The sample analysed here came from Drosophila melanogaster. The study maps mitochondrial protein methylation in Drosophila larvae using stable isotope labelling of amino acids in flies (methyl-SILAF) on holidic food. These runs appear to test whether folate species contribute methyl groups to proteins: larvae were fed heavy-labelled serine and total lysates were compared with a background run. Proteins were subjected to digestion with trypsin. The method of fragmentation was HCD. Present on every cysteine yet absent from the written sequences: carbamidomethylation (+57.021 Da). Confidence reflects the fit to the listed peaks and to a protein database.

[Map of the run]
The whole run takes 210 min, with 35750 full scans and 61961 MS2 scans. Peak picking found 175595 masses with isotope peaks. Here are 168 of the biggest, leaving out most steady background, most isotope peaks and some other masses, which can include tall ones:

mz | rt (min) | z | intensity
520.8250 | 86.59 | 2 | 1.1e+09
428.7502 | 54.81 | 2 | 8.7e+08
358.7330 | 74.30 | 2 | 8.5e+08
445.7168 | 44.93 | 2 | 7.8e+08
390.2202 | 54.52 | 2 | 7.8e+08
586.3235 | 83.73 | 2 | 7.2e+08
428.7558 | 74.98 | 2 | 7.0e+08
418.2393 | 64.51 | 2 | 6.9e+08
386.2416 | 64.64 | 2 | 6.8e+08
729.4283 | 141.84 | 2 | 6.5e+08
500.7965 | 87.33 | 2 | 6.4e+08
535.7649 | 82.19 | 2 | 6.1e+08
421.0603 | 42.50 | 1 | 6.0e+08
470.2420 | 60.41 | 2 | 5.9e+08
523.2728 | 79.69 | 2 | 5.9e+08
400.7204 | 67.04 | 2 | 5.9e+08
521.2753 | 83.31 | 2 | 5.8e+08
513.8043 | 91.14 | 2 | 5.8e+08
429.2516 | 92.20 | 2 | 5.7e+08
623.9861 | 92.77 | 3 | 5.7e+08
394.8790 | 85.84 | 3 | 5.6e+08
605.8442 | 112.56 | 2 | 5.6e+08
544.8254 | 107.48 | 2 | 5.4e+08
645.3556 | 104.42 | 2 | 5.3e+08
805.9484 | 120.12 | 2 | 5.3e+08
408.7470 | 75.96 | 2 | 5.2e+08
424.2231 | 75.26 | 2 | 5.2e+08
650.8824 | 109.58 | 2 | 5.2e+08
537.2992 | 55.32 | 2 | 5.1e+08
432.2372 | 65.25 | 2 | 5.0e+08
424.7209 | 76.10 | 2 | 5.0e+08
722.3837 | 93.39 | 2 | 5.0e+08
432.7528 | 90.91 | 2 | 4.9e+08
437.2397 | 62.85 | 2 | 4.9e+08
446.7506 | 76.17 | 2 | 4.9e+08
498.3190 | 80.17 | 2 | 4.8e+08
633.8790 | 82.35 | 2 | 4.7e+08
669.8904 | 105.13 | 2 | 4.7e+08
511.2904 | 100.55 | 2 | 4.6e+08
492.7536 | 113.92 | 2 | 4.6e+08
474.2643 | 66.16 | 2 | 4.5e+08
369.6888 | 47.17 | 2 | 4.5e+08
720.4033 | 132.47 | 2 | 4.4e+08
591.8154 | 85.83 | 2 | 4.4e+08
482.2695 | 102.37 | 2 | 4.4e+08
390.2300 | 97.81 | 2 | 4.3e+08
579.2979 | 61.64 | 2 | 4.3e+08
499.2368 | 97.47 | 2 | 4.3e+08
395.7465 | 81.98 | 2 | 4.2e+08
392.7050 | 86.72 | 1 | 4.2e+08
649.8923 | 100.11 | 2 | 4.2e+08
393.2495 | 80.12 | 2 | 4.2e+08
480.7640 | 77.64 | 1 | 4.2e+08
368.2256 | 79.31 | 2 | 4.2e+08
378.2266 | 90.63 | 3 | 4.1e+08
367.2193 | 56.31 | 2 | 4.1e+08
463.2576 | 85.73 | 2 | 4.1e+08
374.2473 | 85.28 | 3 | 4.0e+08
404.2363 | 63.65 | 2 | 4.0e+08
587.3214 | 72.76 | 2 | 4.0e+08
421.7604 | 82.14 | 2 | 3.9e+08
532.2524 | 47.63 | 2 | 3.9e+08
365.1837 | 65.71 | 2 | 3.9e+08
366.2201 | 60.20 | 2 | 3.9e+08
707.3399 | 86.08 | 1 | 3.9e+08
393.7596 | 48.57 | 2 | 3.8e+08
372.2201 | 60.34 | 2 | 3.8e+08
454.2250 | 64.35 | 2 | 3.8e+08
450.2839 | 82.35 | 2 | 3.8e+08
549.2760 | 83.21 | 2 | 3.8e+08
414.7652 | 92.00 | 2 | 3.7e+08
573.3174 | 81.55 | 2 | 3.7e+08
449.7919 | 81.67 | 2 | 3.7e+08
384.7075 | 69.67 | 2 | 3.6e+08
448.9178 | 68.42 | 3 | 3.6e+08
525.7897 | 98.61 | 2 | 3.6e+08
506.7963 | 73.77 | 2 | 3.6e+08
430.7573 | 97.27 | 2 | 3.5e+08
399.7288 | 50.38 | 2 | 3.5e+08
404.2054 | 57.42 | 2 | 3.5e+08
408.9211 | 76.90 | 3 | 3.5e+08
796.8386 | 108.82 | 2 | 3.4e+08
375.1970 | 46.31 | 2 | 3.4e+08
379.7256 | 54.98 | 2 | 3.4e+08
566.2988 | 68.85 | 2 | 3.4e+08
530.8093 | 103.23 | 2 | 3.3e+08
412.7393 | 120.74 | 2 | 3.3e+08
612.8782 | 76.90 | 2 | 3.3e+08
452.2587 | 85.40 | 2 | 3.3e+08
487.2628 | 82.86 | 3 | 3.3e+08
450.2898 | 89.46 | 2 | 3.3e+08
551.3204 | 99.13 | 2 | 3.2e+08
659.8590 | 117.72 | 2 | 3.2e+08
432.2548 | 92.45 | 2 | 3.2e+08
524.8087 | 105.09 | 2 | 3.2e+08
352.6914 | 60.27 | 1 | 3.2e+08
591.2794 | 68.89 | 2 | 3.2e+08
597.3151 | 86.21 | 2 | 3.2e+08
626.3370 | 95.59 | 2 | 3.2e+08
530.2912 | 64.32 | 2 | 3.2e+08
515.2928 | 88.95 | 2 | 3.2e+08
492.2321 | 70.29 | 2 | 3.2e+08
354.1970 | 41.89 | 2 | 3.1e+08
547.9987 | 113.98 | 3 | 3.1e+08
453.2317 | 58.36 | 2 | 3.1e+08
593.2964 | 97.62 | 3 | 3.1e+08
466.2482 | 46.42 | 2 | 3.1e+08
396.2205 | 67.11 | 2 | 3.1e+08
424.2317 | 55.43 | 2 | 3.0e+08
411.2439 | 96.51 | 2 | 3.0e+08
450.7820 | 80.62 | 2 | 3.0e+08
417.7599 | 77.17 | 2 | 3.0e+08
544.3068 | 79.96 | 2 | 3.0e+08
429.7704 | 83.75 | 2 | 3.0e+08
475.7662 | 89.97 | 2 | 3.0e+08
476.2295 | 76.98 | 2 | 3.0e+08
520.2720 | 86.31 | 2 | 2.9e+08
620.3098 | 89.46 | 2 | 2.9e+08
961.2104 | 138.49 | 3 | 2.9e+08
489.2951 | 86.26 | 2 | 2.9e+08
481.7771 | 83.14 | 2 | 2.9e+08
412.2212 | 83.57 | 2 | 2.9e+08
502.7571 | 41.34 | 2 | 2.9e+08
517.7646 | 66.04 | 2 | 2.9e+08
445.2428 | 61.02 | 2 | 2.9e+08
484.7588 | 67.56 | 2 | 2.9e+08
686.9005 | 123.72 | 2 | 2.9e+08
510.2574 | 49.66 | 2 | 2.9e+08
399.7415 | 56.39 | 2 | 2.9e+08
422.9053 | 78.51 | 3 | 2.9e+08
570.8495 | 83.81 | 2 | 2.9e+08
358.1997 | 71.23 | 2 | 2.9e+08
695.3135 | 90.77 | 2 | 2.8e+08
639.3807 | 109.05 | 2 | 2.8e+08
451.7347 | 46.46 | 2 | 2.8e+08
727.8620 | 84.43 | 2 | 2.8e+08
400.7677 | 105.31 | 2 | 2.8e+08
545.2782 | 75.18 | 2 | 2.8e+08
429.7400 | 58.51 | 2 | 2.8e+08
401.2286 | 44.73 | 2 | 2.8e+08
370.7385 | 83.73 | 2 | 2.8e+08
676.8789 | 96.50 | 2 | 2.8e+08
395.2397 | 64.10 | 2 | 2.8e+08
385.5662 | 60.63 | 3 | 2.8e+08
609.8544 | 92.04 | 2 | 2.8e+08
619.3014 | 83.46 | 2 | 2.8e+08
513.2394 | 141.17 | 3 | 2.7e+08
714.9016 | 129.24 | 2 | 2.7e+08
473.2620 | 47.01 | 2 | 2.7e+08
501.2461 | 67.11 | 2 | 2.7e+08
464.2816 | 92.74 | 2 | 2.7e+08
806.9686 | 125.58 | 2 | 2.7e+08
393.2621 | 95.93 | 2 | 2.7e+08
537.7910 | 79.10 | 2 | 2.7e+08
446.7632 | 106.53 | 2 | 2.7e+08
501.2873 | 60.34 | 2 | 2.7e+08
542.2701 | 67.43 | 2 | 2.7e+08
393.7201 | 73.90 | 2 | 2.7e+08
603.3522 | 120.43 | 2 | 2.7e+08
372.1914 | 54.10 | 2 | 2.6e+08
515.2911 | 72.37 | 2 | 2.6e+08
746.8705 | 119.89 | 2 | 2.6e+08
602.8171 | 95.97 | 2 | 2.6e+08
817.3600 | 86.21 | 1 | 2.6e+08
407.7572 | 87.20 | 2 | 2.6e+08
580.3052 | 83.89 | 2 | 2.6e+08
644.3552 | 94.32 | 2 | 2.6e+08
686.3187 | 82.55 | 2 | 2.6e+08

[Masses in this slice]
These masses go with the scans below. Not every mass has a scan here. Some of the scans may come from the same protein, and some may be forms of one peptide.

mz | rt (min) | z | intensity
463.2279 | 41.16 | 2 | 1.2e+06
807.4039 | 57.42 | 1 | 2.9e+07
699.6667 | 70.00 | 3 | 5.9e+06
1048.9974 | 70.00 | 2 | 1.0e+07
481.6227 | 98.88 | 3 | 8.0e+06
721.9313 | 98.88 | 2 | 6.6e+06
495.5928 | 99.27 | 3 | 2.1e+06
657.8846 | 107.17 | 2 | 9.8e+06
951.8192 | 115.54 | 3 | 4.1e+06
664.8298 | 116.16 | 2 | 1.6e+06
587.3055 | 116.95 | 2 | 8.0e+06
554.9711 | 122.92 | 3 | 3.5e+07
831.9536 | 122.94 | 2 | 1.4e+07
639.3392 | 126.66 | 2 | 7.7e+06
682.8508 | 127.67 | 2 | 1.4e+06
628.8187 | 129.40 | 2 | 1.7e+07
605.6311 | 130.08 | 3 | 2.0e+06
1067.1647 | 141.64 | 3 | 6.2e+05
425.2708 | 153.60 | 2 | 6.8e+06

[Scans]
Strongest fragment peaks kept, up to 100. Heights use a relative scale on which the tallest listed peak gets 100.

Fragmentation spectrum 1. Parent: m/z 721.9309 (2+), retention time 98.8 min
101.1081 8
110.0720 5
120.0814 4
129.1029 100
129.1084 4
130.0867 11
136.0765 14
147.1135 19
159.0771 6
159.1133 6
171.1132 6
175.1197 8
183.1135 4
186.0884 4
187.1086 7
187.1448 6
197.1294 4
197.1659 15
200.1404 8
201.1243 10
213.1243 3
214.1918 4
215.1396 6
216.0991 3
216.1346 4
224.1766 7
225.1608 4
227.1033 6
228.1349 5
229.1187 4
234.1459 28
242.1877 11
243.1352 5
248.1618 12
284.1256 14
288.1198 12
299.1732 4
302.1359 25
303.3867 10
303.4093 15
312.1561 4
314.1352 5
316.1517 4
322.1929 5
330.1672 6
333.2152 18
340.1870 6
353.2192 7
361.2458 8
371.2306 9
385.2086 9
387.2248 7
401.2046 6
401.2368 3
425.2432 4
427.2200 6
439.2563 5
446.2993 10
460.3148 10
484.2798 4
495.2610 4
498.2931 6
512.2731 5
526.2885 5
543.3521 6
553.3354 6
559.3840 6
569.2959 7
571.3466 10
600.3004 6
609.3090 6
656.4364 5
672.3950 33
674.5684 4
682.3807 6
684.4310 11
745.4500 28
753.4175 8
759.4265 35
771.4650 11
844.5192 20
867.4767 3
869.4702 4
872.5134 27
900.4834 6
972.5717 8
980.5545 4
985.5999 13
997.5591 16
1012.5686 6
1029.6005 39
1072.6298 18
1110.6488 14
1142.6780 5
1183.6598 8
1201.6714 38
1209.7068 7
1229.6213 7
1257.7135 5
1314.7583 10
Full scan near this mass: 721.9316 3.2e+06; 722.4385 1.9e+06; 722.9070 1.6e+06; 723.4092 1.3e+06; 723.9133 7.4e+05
Leading candidate: KIESLLSPEIVSK
Probability: 99%
Annotation: 147.1135 (y1); 234.1459 (y2); 333.2152 (y3); 446.2993 (y4); 672.3950 (y6); 759.4265 (y7); 872.5134 (y8); 985.5999 (y9); 1072.6298 (y10); 1201.6714 (y11); 1314.7583 (y12); 242.1877 (b2); 371.2306 (b3); 571.3466 (b5); 684.4310 (b6); 771.4650 (b7); 997.5591 (b9); 1110.6488 (b10); 1209.7068 (b11); 129.1029 (y1-H2O); 130.0867 (y1-NH3); 216.1346 (y2-H2O); 1183.6598 (y11-H2O); 224.1766 (b2-H2O); 225.1608 (b2-NH3); 353.2192 (b3-H2O); 553.3354 (b5-H2O); 101.1081 (a1); 214.1918 (a2); 543.3521 (a5); 656.4364 (a6); 312.1561 (internal-IES-H2O); 314.1352 (internal-SPE); 330.1672 (internal-IES); 340.1870 (internal-PEI); 427.2200 (internal-LSPE); 439.2563 (internal-PEIV); 526.2885 (internal-PEIVS)
Apparently also in the isolation window: VSDLGQVGEVVITK, charge 2, m/z 722.41; its peaks: 187.1086 (b2); 248.1618 (y2); 302.1359 (b3); 361.2458 (y3); 460.3148 (y4); 559.3840 (y5); 600.3004 (b6); 745.4500 (y7); 844.5192 (y8); 972.5717 (y9); 1029.6005 (y10); 1142.6780 (y11); 1257.7135 (y12)

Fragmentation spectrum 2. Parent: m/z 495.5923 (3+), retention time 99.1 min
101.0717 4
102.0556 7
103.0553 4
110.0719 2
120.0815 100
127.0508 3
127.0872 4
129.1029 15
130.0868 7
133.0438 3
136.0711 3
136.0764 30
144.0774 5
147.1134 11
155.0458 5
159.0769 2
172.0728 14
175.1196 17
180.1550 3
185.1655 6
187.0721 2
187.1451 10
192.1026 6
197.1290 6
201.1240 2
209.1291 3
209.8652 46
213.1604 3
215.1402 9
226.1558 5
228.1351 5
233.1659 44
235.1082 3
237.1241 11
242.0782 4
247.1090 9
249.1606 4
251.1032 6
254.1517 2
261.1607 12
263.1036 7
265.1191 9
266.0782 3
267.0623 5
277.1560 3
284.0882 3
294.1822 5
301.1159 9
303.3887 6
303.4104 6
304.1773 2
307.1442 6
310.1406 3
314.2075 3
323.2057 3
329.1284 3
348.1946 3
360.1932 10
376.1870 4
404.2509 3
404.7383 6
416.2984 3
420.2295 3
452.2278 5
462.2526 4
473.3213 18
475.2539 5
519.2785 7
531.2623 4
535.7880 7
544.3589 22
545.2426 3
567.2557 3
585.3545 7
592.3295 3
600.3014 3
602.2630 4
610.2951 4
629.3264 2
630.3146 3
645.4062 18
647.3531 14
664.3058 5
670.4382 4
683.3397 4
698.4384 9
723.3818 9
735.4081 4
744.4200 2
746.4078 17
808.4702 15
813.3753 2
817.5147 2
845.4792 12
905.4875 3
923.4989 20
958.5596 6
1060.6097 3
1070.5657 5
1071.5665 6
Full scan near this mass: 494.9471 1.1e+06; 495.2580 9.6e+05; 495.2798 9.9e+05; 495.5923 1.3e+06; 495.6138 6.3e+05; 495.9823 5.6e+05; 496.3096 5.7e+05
Leading candidate: NGELFDYTAGLKR picked at isotope +1
Probability: 99%
Annotation: 175.1196 (y1); 416.2984 (y3); 473.3213 (y4); 544.3589 (y5); 645.4062 (y6); 323.2057 (y6^2); 808.4702 (y7); 404.7383 (y7^2); 923.4989 (y8); 462.2526 (y8^2); 1070.5657 (y9); 535.7880 (y9^2); 592.3295 (y10^2); 172.0728 (b2); 301.1159 (b3); 905.4875 (y8-H2O); 155.0458 (b2-NH3); 284.0882 (b3-NH3); 144.0774 (a2); 376.1870 (internal-LFD); 102.0556 (E immonium); 120.0815 (F immonium); 136.0764 (Y immonium); 1071.5665 (y9 isotope)

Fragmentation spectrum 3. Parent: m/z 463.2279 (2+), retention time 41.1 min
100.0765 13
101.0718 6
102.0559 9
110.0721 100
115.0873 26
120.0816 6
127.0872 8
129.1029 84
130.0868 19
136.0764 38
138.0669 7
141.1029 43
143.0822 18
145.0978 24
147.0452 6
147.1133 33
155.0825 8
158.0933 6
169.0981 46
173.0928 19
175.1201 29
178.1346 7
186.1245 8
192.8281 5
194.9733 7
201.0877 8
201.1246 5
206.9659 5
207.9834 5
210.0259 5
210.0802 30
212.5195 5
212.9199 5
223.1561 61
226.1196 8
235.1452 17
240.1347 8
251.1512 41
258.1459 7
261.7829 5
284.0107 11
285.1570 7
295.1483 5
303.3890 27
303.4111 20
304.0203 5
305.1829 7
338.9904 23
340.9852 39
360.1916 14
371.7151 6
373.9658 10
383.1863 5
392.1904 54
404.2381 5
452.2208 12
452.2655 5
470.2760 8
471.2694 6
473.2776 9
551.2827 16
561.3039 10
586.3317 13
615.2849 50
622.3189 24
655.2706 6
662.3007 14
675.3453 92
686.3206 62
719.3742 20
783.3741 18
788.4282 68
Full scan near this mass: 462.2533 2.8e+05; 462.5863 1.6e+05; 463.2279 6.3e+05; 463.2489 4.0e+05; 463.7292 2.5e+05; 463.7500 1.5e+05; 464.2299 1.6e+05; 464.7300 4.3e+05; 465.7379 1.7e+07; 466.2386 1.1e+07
Leading candidate: AAPAYM[+15.9949]TGK
Probability: 99%
Annotation: 147.1133 (y1); 305.1829 (y3); 452.2208 (y4); 615.2849 (y5); 686.3206 (y6); 783.3741 (y7); 392.1904 (y7^2); 143.0822 (b2); 240.1347 (b3); 129.1029 (y1-H2O); 130.0868 (y1-NH3); 186.1245 (y2-H2O); 551.2827 (y5-CH4SO); 622.3189 (y6-CH4SO); 719.3742 (y7-CH4SO); 360.1916 (y7-CH4SO^2); 383.1863 (y7-H2O^2); 115.0873 (a2); 136.0764 (Y immonium)

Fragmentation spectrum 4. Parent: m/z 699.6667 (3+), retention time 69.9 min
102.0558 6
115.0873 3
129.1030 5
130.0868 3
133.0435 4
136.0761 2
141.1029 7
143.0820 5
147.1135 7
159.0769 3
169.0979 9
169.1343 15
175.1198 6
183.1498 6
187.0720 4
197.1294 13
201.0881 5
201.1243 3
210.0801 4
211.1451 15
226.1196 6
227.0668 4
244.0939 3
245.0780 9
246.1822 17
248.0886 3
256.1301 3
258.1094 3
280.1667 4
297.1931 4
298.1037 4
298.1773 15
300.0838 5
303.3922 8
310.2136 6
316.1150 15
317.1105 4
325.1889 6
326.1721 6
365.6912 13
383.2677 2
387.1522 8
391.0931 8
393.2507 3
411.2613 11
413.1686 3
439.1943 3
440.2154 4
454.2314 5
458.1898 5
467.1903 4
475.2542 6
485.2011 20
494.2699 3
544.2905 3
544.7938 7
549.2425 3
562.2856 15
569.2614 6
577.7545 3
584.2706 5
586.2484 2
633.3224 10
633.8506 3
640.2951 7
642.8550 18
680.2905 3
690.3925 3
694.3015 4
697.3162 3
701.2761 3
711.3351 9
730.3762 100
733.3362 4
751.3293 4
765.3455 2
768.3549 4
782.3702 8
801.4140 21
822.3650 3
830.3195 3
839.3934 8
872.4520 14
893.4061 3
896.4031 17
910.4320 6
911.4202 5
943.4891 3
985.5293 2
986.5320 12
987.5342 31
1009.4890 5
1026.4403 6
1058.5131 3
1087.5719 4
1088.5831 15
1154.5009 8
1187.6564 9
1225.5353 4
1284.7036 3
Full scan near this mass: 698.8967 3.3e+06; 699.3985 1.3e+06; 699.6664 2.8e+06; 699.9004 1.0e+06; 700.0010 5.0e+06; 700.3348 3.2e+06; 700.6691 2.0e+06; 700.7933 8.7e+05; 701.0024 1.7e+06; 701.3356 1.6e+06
Leading candidate: GAPVENEAAAEDAAAPASGGDVK
Probability: 99%
Annotation: 147.1135 (y1); 246.1822 (y2); 475.2542 (y5); 562.2856 (y6); 633.3224 (y7); 730.3762 (y8); 365.6912 (y8^2); 801.4140 (y9); 872.4520 (y10); 943.4891 (y11); 1058.5131 (y12); 226.1196 (b3); 325.1889 (b4); 454.2314 (b5); 697.3162 (b7); 768.3549 (b8); 839.3934 (b9); 910.4320 (b10); 1154.5009 (b12); 1225.5353 (b13); 129.1030 (y1-H2O); 130.0868 (y1-NH3); 680.2905 (b7-NH3); 751.3293 (b8-NH3); 893.4061 (b10-NH3); 297.1931 (a4); 256.1301 (internal-PAS); 258.1094 (internal-DAA); 298.1037 (internal-AED-H2O); 316.1150 (internal-AED); 317.1105 (internal-SGGD); 326.1721 (internal-PVE); 387.1522 (internal-AAED); 440.2154 (internal-PVEN); 485.2011 (internal-PASGGD); 569.2614 (internal-PVENE); 640.2951 (internal-PVENEA); 102.0558 (E immonium)
Apparently also in the isolation window: DDCLYENEDVK, charge 2, m/z 700.29; its peaks: 391.0931 (b3); 733.3362 (y6); 896.4031 (y7); 1009.4890 (y8)

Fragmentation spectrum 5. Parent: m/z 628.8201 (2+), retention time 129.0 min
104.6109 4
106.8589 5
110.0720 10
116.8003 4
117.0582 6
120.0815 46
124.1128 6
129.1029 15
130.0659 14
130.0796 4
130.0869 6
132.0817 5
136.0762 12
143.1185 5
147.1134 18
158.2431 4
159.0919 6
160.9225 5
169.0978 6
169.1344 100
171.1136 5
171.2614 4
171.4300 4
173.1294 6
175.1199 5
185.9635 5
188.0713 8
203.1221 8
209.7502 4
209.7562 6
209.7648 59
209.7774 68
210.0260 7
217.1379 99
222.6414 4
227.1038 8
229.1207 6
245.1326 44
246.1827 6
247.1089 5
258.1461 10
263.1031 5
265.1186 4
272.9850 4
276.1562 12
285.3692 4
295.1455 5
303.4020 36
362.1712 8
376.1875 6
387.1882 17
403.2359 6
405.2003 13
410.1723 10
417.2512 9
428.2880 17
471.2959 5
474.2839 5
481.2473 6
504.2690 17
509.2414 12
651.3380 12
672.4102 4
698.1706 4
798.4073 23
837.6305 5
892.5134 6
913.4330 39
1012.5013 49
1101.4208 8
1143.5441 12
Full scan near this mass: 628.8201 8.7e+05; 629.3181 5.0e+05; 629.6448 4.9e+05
Leading candidate: LMVDFFVEEK
Probability: 99%
Annotation: 147.1134 (y1); 276.1562 (y2); 405.2003 (y3); 504.2690 (y4); 651.3380 (y5); 798.4073 (y6); 913.4330 (y7); 1012.5013 (y8); 1143.5441 (y9); 245.1326 (b2); 129.1029 (y1-H2O); 130.0869 (y1-NH3); 258.1461 (y2-H2O); 387.1882 (y3-H2O); 217.1379 (a2); 229.1207 (internal-VE); 263.1031 (internal-DF); 295.1455 (internal-FF); 362.1712 (internal-VDF); 376.1875 (internal-FVE); 410.1723 (internal-DFF); 509.2414 (internal-VDFF); 120.0815 (F immonium)

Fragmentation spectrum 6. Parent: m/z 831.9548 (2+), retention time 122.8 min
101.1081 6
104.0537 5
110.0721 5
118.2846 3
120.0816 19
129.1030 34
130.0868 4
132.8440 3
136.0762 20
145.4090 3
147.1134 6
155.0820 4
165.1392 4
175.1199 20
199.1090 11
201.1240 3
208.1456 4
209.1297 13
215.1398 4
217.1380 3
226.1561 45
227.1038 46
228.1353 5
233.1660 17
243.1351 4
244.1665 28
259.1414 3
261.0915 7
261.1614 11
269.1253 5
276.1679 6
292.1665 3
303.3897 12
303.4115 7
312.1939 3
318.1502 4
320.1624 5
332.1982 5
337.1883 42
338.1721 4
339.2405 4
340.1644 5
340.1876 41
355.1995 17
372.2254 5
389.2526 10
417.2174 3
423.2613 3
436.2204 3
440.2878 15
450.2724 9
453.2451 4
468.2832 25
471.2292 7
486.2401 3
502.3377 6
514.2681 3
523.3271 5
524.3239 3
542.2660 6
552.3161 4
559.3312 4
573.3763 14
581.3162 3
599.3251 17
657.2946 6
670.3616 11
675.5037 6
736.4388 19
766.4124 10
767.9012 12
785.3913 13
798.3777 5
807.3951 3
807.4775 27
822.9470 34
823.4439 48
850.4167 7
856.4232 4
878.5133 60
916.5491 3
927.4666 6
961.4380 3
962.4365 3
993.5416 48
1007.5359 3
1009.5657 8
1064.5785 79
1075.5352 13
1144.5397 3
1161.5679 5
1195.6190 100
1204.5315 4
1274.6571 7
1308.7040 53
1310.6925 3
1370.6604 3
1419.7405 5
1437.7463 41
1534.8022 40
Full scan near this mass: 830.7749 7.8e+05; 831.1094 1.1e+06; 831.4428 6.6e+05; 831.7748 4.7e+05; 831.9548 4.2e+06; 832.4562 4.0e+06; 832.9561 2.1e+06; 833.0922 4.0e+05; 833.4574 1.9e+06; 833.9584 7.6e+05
Leading candidate: KPEIMADAAYAILTR
Probability: 99%
Annotation: 175.1199 (y1); 276.1679 (y2); 389.2526 (y3); 502.3377 (y4); 573.3763 (y5); 736.4388 (y6); 807.4775 (y7); 878.5133 (y8); 993.5416 (y9); 1064.5785 (y10); 1195.6190 (y11); 1308.7040 (y12); 1437.7463 (y13); 1534.8022 (y14); 767.9012 (y14^2); 226.1561 (b2); 355.1995 (b3); 468.2832 (b4); 599.3251 (b5); 670.3616 (b6); 785.3913 (b7); 856.4232 (b8); 927.4666 (b9); 1161.5679 (b11); 1274.6571 (b12); 259.1414 (y2-NH3); 372.2254 (y3-NH3); 1419.7405 (y13-H2O); 208.1456 (b2-H2O); 209.1297 (b2-NH3); 337.1883 (b3-H2O); 338.1721 (b3-NH3); 450.2724 (b4-H2O); 581.3162 (b5-H2O); 1144.5397 (b11-NH3); 101.1081 (a1); 440.2878 (a4); 822.9470 (parent-H2O^2); 823.4439 (parent-NH3^2); 199.1090 (internal-PE-CO); 215.1398 (internal-LT); 227.1038 (internal-PE); 243.1351 (internal-EI); 340.1876 (internal-PEI); 471.2292 (internal-PEIM); 542.2660 (internal-PEIMA); 657.2946 (internal-PEIMAD); 104.0537 (M immonium); 136.0762 (Y immonium)

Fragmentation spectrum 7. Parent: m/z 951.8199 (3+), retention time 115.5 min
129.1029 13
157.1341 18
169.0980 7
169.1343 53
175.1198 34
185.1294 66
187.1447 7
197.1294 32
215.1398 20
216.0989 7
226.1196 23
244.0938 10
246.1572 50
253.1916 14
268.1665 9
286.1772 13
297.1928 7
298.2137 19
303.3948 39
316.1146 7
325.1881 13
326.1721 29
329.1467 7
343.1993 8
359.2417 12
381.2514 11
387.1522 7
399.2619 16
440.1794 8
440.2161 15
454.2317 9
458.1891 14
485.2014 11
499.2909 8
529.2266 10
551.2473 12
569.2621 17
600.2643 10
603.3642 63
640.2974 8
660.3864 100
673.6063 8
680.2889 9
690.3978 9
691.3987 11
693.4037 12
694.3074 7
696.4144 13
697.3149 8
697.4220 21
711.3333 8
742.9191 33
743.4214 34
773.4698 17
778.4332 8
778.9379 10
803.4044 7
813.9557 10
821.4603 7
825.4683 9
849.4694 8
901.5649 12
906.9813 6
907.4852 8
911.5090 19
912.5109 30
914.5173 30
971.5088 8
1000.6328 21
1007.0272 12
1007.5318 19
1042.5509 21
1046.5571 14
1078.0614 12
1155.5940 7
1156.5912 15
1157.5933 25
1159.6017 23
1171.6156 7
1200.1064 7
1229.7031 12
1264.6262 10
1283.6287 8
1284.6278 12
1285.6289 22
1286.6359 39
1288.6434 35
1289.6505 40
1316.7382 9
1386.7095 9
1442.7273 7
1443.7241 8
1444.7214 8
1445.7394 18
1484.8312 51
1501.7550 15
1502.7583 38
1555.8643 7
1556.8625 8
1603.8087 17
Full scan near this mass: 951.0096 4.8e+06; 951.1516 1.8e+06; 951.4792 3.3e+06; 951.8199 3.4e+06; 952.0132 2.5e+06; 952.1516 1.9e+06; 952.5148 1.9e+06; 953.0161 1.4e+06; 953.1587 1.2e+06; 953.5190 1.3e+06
Leading candidate: GAPVENEAAAEDAAAPASGGDVKIPQLFR picked at isotope +2
Probability: 75%
Alternatives: GAPVEN[+0.9840]EAAAEDAAAPASGGDVKIPQLFR picked at isotope +1 (25%)
Either deamidation, or the instrument picked a heavier isotope.
Annotation, assuming the first: 175.1198 (y1); 660.3864 (y5); 773.4698 (y6); 901.5649 (y7); 1000.6328 (y8); 1229.7031 (y11); 1316.7382 (y12); 1484.8312 (y14); 742.9191 (y14^2); 1555.8643 (y15); 778.4332 (y15^2); 813.9557 (y16^2); 849.4694 (y17^2); 906.9813 (y18^2); 971.5088 (y19^2); 1007.0272 (y20^2); 1042.5509 (y21^2); 1078.0614 (y22^2); 226.1196 (b3); 325.1881 (b4); 454.2317 (b5); 697.3149 (b7); 551.2473 (b6-NH3); 680.2889 (b7-NH3); 297.1928 (a4); 216.0989 (internal-ASG); 268.1665 (internal-APV); 316.1146 (internal-AED); 326.1721 (internal-PVE); 329.1467 (internal-DAAA); 343.1993 (internal-DVK); 387.1522 (internal-AAED); 440.2161 (internal-PVEN); 485.2014 (internal-PASGGD); 569.2621 (internal-PVENE); 640.2974 (internal-PVENEA); 743.4214 (y14^2 isotope); 778.9379 (y15^2 isotope); 907.4852 (y18^2 isotope); 1007.5318 (y20^2 isotope); 1556.8625 (y15 isotope)

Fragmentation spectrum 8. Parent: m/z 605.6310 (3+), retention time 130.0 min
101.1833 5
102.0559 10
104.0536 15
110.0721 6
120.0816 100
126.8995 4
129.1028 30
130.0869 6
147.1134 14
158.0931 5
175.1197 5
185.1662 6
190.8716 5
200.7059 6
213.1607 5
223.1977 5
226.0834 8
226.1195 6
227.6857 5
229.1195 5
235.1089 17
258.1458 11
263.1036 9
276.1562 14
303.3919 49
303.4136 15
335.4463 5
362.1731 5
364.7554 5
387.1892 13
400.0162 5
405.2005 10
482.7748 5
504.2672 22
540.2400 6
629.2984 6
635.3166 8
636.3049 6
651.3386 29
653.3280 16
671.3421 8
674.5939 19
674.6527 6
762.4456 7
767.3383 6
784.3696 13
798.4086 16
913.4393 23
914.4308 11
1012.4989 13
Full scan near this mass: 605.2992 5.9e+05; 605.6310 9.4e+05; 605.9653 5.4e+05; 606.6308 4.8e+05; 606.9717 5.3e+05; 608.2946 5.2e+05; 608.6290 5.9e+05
Leading candidate: ENADKLMVDFFVEEK picked at isotope +1
Probability: 99%
Annotation: 147.1134 (y1); 276.1562 (y2); 405.2005 (y3); 504.2672 (y4); 651.3386 (y5); 798.4086 (y6); 913.4393 (y7); 1012.4989 (y8); 671.3421 (b6); 129.1028 (y1-H2O); 130.0869 (y1-NH3); 258.1458 (y2-H2O); 387.1892 (y3-H2O); 226.0834 (b2-H2O); 540.2400 (b5-H2O); 653.3280 (b6-H2O); 784.3696 (b7-H2O); 102.0559 (a1); 229.1195 (internal-VE); 235.1089 (internal-DF-CO); 263.1036 (internal-DF); 362.1731 (internal-VDF); 104.0536 (M immonium); 120.0816 (F immonium)

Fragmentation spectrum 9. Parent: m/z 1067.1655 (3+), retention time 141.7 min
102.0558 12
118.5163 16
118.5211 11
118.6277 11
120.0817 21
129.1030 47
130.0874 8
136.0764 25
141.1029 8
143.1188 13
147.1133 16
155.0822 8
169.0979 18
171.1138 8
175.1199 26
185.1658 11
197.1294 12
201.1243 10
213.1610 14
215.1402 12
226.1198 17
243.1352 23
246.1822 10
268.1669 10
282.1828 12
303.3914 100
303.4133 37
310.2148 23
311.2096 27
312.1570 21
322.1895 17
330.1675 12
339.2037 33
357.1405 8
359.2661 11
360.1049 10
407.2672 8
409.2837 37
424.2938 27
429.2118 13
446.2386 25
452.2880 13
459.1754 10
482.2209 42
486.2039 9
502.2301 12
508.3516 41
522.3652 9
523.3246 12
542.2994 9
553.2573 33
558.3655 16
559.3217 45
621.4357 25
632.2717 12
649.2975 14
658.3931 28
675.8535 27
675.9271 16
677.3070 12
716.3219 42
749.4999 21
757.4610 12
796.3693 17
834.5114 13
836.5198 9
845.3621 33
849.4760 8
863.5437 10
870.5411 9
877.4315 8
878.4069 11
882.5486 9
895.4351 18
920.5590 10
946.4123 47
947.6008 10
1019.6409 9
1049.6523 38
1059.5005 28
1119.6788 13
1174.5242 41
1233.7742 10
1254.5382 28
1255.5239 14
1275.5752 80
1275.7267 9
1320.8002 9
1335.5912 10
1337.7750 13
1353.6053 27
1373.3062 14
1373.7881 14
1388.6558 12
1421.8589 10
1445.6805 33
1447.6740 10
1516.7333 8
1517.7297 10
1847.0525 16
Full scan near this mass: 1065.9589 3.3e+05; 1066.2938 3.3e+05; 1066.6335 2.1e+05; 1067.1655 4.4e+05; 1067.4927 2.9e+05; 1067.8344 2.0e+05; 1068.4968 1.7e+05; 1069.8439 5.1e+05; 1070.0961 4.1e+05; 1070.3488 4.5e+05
Leading candidate: QSTGQFFVDDEVLESAGITDLTEYACFR picked at isotope +1
Probability: 99%
Annotation: 175.1199 (y1); 322.1895 (y2); 482.2209 (y3); 553.2573 (y4); 716.3219 (y5); 845.3621 (y6); 946.4123 (y7); 1059.5005 (y8); 1174.5242 (y9); 1275.5752 (y10); 1388.6558 (y11); 1445.6805 (y12); 1516.7333 (y13); 502.2301 (b5); 649.2975 (b6); 796.3693 (b7); 895.4351 (b8); 1254.5382 (b11); 1353.6053 (b12); 357.1405 (b4-NH3); 632.2717 (b6-NH3); 877.4315 (b8-H2O); 878.4069 (b8-NH3); 1335.5912 (b12-H2O); 312.1570 (internal-LES-H2O); 330.1675 (internal-LES); 360.1049 (internal-DDE); 459.1754 (internal-VDDE); 102.0558 (E immonium); 120.0817 (F immonium); 136.0764 (Y immonium); 1517.7297 (y13 isotope)

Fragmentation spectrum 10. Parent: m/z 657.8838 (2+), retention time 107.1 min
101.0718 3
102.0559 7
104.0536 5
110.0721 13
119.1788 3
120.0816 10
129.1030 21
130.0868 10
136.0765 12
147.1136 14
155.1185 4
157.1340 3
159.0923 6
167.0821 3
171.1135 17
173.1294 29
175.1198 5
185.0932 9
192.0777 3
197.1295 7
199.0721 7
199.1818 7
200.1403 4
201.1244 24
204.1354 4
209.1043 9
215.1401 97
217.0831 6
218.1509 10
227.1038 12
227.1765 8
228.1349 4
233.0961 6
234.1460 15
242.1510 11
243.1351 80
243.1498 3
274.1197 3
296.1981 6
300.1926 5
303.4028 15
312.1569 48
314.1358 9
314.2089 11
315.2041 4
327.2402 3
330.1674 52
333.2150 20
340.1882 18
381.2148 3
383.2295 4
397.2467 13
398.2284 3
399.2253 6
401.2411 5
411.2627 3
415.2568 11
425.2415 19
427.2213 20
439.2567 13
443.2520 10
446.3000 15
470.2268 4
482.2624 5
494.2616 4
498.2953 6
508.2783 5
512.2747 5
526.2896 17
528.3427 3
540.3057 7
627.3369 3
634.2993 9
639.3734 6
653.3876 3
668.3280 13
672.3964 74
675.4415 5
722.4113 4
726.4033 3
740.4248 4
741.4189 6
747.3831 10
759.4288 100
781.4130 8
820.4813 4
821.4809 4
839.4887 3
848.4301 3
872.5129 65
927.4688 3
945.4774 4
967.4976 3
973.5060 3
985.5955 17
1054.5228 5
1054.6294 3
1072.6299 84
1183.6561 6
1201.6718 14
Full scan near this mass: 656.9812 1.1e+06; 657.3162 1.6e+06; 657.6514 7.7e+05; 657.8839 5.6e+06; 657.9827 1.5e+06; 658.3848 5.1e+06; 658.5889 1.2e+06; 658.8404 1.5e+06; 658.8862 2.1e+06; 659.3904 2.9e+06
Compared with scan 1, this peptide measures about 128.09 Da lighter. The peaks in common include that scan's y3, y4, y6, y7, y8, y9, y10 and y11. Moved by the same mass: that scan's b3 to 243.1351 (b2 here), b5 to 443.2520 (b4 here).
Leading candidate: IESLLSPEIVSK
Probability: 99%
Annotation: 147.1136 (y1); 234.1460 (y2); 333.2150 (y3); 446.3000 (y4); 672.3964 (y6); 759.4288 (y7); 872.5129 (y8); 985.5955 (y9); 1072.6299 (y10); 1201.6718 (y11); 243.1351 (b2); 330.1674 (b3); 443.2520 (b4); 740.4248 (b7); 129.1030 (y1-H2O); 130.0868 (y1-NH3); 315.2041 (y3-H2O); 741.4189 (y7-H2O); 1054.6294 (y10-H2O); 1183.6561 (y11-H2O); 312.1569 (b3-H2O); 425.2415 (b4-H2O); 722.4113 (b7-H2O); 215.1401 (a2); 415.2568 (a4); 167.0821 (internal-SP-H2O); 173.1294 (internal-SL-CO); 185.0932 (internal-SP); 199.0721 (internal-ES-H2O); 199.1818 (internal-LL-CO); 201.1244 (internal-SL); 217.0831 (internal-ES); 227.1038 (internal-PE); 227.1765 (internal-LL); 296.1981 (internal-SLL-H2O); 300.1926 (internal-IVS); 314.1358 (internal-SPE); 314.2089 (internal-SLL); 340.1882 (internal-PEI); 401.2411 (internal-SLLS); 411.2627 (internal-LLSP); 427.2213 (internal-LSPE); 439.2567 (internal-PEIV); 526.2896 (internal-PEIVS); 102.0559 (E immonium)

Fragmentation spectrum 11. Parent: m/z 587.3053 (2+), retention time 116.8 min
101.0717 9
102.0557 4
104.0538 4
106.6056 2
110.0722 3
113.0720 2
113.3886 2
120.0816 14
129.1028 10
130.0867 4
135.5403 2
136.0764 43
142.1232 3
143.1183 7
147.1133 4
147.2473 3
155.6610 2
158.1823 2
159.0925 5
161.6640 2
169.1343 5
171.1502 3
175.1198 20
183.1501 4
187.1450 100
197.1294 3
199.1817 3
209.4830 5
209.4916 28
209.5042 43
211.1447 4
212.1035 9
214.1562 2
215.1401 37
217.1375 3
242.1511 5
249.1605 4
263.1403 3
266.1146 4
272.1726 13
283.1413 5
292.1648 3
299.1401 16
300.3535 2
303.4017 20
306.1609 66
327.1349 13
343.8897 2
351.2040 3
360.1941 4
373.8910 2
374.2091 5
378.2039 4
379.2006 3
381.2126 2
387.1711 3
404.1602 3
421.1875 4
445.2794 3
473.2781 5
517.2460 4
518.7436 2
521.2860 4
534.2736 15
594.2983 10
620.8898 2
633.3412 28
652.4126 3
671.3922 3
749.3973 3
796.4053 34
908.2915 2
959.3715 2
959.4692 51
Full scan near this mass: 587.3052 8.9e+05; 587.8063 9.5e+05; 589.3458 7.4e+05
Leading candidate: TLYYVLDMR
Probability: 99%
Annotation: 175.1198 (y1); 306.1609 (y2); 421.1875 (y3); 534.2736 (y4); 633.3412 (y5); 796.4053 (y6); 959.4692 (y7); 215.1401 (b2); 378.2039 (b3); 404.1602 (y3-NH3); 517.2460 (y4-NH3); 197.1294 (b2-H2O); 360.1941 (b3-H2O); 187.1450 (a2); 263.1403 (internal-YV); 299.1401 (internal-YY-CO); 327.1349 (internal-YY); 104.0538 (M immonium); 136.0764 (Y immonium)

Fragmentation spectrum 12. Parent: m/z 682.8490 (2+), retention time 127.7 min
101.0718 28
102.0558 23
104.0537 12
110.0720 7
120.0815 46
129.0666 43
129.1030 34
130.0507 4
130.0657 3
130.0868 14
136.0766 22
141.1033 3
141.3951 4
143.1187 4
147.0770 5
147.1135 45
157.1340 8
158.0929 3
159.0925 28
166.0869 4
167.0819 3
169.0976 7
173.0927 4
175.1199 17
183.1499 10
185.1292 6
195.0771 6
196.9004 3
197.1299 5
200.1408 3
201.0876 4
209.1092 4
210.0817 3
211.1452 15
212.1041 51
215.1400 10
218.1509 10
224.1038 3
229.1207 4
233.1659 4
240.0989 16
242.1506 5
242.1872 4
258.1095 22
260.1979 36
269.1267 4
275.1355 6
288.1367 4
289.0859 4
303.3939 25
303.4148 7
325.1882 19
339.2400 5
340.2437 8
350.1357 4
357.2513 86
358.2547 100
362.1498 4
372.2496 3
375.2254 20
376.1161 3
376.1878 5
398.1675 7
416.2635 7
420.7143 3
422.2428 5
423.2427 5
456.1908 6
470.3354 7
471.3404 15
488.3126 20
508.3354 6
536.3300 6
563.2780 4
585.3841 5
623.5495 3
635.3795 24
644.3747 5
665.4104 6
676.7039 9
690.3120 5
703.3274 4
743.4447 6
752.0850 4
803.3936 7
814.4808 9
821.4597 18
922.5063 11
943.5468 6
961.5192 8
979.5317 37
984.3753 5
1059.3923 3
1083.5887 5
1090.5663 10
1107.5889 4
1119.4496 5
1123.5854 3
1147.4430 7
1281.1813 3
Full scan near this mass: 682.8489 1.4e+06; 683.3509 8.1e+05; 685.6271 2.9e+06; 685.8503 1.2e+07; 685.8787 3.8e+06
Leading candidate: GAEQGTWFLDLK
Probability: 99%
Annotation: 147.1135 (y1); 260.1979 (y2); 375.2254 (y3); 488.3126 (y4); 635.3795 (y5); 821.4597 (y6); 922.5063 (y7); 979.5317 (y8); 1107.5889 (y9); 129.0666 (b2); 258.1095 (b3); 129.1030 (y1-H2O); 130.0868 (y1-NH3); 242.1872 (y2-H2O); 961.5192 (y8-H2O); 1090.5663 (y9-NH3); 240.0989 (b3-H2O); 101.0718 (a2); 376.1878 (internal-FLD); 102.0558 (E immonium); 120.0815 (F immonium); 159.0925 (W immonium)

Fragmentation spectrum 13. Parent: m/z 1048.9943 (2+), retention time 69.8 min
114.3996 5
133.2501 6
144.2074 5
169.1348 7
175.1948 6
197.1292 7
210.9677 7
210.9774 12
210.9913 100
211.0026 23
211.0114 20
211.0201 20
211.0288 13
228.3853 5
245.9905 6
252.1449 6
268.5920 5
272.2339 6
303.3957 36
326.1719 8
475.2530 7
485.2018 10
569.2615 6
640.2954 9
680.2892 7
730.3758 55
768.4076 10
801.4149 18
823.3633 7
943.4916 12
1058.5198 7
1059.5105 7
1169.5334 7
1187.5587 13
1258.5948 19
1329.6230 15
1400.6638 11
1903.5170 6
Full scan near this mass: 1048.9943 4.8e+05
The same neutral mass as scan 4, at another charge and at about the same time. Shared peaks include scan 4's y5, y8, y9, y11 and y12.
Leading candidate: GAPVENEAAAEDAAAPASGGDVK
Probability: 90%
Annotation: 475.2530 (y5); 730.3758 (y8); 801.4149 (y9); 943.4916 (y11); 1058.5198 (y12); 1187.5587 (y13); 1258.5948 (y14); 1329.6230 (y15); 1400.6638 (y16); 1169.5334 (y13-H2O); 680.2892 (b7-NH3); 326.1719 (internal-PVE); 485.2018 (internal-PASGGD); 569.2615 (internal-PVENE); 640.2954 (internal-PVENEA)

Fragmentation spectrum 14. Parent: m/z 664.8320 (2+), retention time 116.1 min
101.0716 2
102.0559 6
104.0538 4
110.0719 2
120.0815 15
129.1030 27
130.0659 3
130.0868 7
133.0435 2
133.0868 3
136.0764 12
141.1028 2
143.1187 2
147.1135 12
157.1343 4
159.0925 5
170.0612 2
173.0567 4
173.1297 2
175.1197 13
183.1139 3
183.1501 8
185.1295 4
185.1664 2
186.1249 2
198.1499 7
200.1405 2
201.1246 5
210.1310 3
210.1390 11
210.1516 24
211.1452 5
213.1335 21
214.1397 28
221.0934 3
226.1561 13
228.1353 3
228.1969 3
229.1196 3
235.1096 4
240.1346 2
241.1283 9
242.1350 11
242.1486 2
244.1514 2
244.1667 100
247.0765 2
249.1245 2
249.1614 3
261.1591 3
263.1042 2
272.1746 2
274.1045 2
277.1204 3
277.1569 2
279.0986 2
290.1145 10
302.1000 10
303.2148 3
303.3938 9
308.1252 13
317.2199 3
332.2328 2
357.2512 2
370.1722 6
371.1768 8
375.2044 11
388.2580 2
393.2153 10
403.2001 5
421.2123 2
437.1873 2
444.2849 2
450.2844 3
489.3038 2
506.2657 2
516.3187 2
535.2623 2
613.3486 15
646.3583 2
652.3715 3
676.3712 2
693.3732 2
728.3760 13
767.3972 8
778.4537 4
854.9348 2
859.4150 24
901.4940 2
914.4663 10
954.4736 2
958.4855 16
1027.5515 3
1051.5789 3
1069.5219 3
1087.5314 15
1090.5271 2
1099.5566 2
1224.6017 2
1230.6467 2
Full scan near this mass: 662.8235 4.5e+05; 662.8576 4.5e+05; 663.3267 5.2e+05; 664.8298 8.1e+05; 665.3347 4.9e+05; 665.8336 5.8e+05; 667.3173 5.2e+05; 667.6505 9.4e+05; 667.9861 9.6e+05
Leading candidate: N[+0.9840]GELFDYTAGLK
Probability: 90%
Annotation: 147.1135 (y1); 317.2199 (y3); 388.2580 (y4); 489.3038 (y5); 652.3715 (y6); 767.3972 (y7); 914.4663 (y8); 1027.5515 (y9); 173.0567 (b2); 302.1000 (b3); 129.1030 (y1-H2O); 130.0868 (y1-NH3); 274.1045 (a3); 102.0559 (E immonium); 120.0815 (F immonium); 136.0764 (Y immonium)

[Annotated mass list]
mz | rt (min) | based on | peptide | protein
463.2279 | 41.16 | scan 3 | AAPAYM[+15.9949]TGK | Hsdl2
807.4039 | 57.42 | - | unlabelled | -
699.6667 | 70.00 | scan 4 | GAPVENEAAAEDAAAPASGGDVK | Hsdl2
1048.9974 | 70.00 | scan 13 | GAPVENEAAAEDAAAPASGGDVK | Hsdl2
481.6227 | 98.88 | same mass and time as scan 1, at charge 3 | KIESLLSPEIVSK | Hsdl2
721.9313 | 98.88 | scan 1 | KIESLLSPEIVSK | Hsdl2
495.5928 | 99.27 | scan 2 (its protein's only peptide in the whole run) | NGELFDYTAGLKR picked at isotope +1 | LD08826p (Q7JW07) (rests on one peptide)
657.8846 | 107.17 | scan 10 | IESLLSPEIVSK | Hsdl2
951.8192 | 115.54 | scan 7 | GAPVENEAAAEDAAAPASGGDVKIPQLFR picked at isotope +2 (uncertain) | Hsdl2
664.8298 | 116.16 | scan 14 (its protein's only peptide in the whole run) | N[+0.9840]GELFDYTAGLK | LD08826p (Q7JW07) (rests on one peptide)
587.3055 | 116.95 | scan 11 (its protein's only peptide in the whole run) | TLYYVLDMR | LD08826p (Q7JW07) (rests on one peptide)
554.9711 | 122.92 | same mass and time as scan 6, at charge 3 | KPEIMADAAYAILTR | Hsdl2
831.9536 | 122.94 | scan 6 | KPEIMADAAYAILTR | Hsdl2
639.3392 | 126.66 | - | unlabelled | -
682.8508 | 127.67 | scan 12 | GAEQGTWFLDLK | Hsdl2
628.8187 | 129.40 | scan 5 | LMVDFFVEEK | Hsdl2
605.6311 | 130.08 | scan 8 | ENADKLMVDFFVEEK picked at isotope +1 | Hsdl2
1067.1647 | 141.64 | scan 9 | QSTGQFFVDDEVLESAGITDLTEYACFR picked at isotope +1 | Hsdl2
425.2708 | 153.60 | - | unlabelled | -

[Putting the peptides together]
- Scans 1, 3, 4, 5, 6, 7, 8, 9, 10, 12 and 13: 10 peptides of Hydroxysteroid dehydrogenase-like protein 2 (Hsdl2, Q9VB10). These scans cover residues 220-234, 238-322, 333-344 and 380-388 of its 412 residues.
- Scans 2, 11 and 14: 3 peptides of LD08826p (Dmel\CG12935, Q7JW07). These scans cover residues 204-212 and 217-229 of its 231 residues.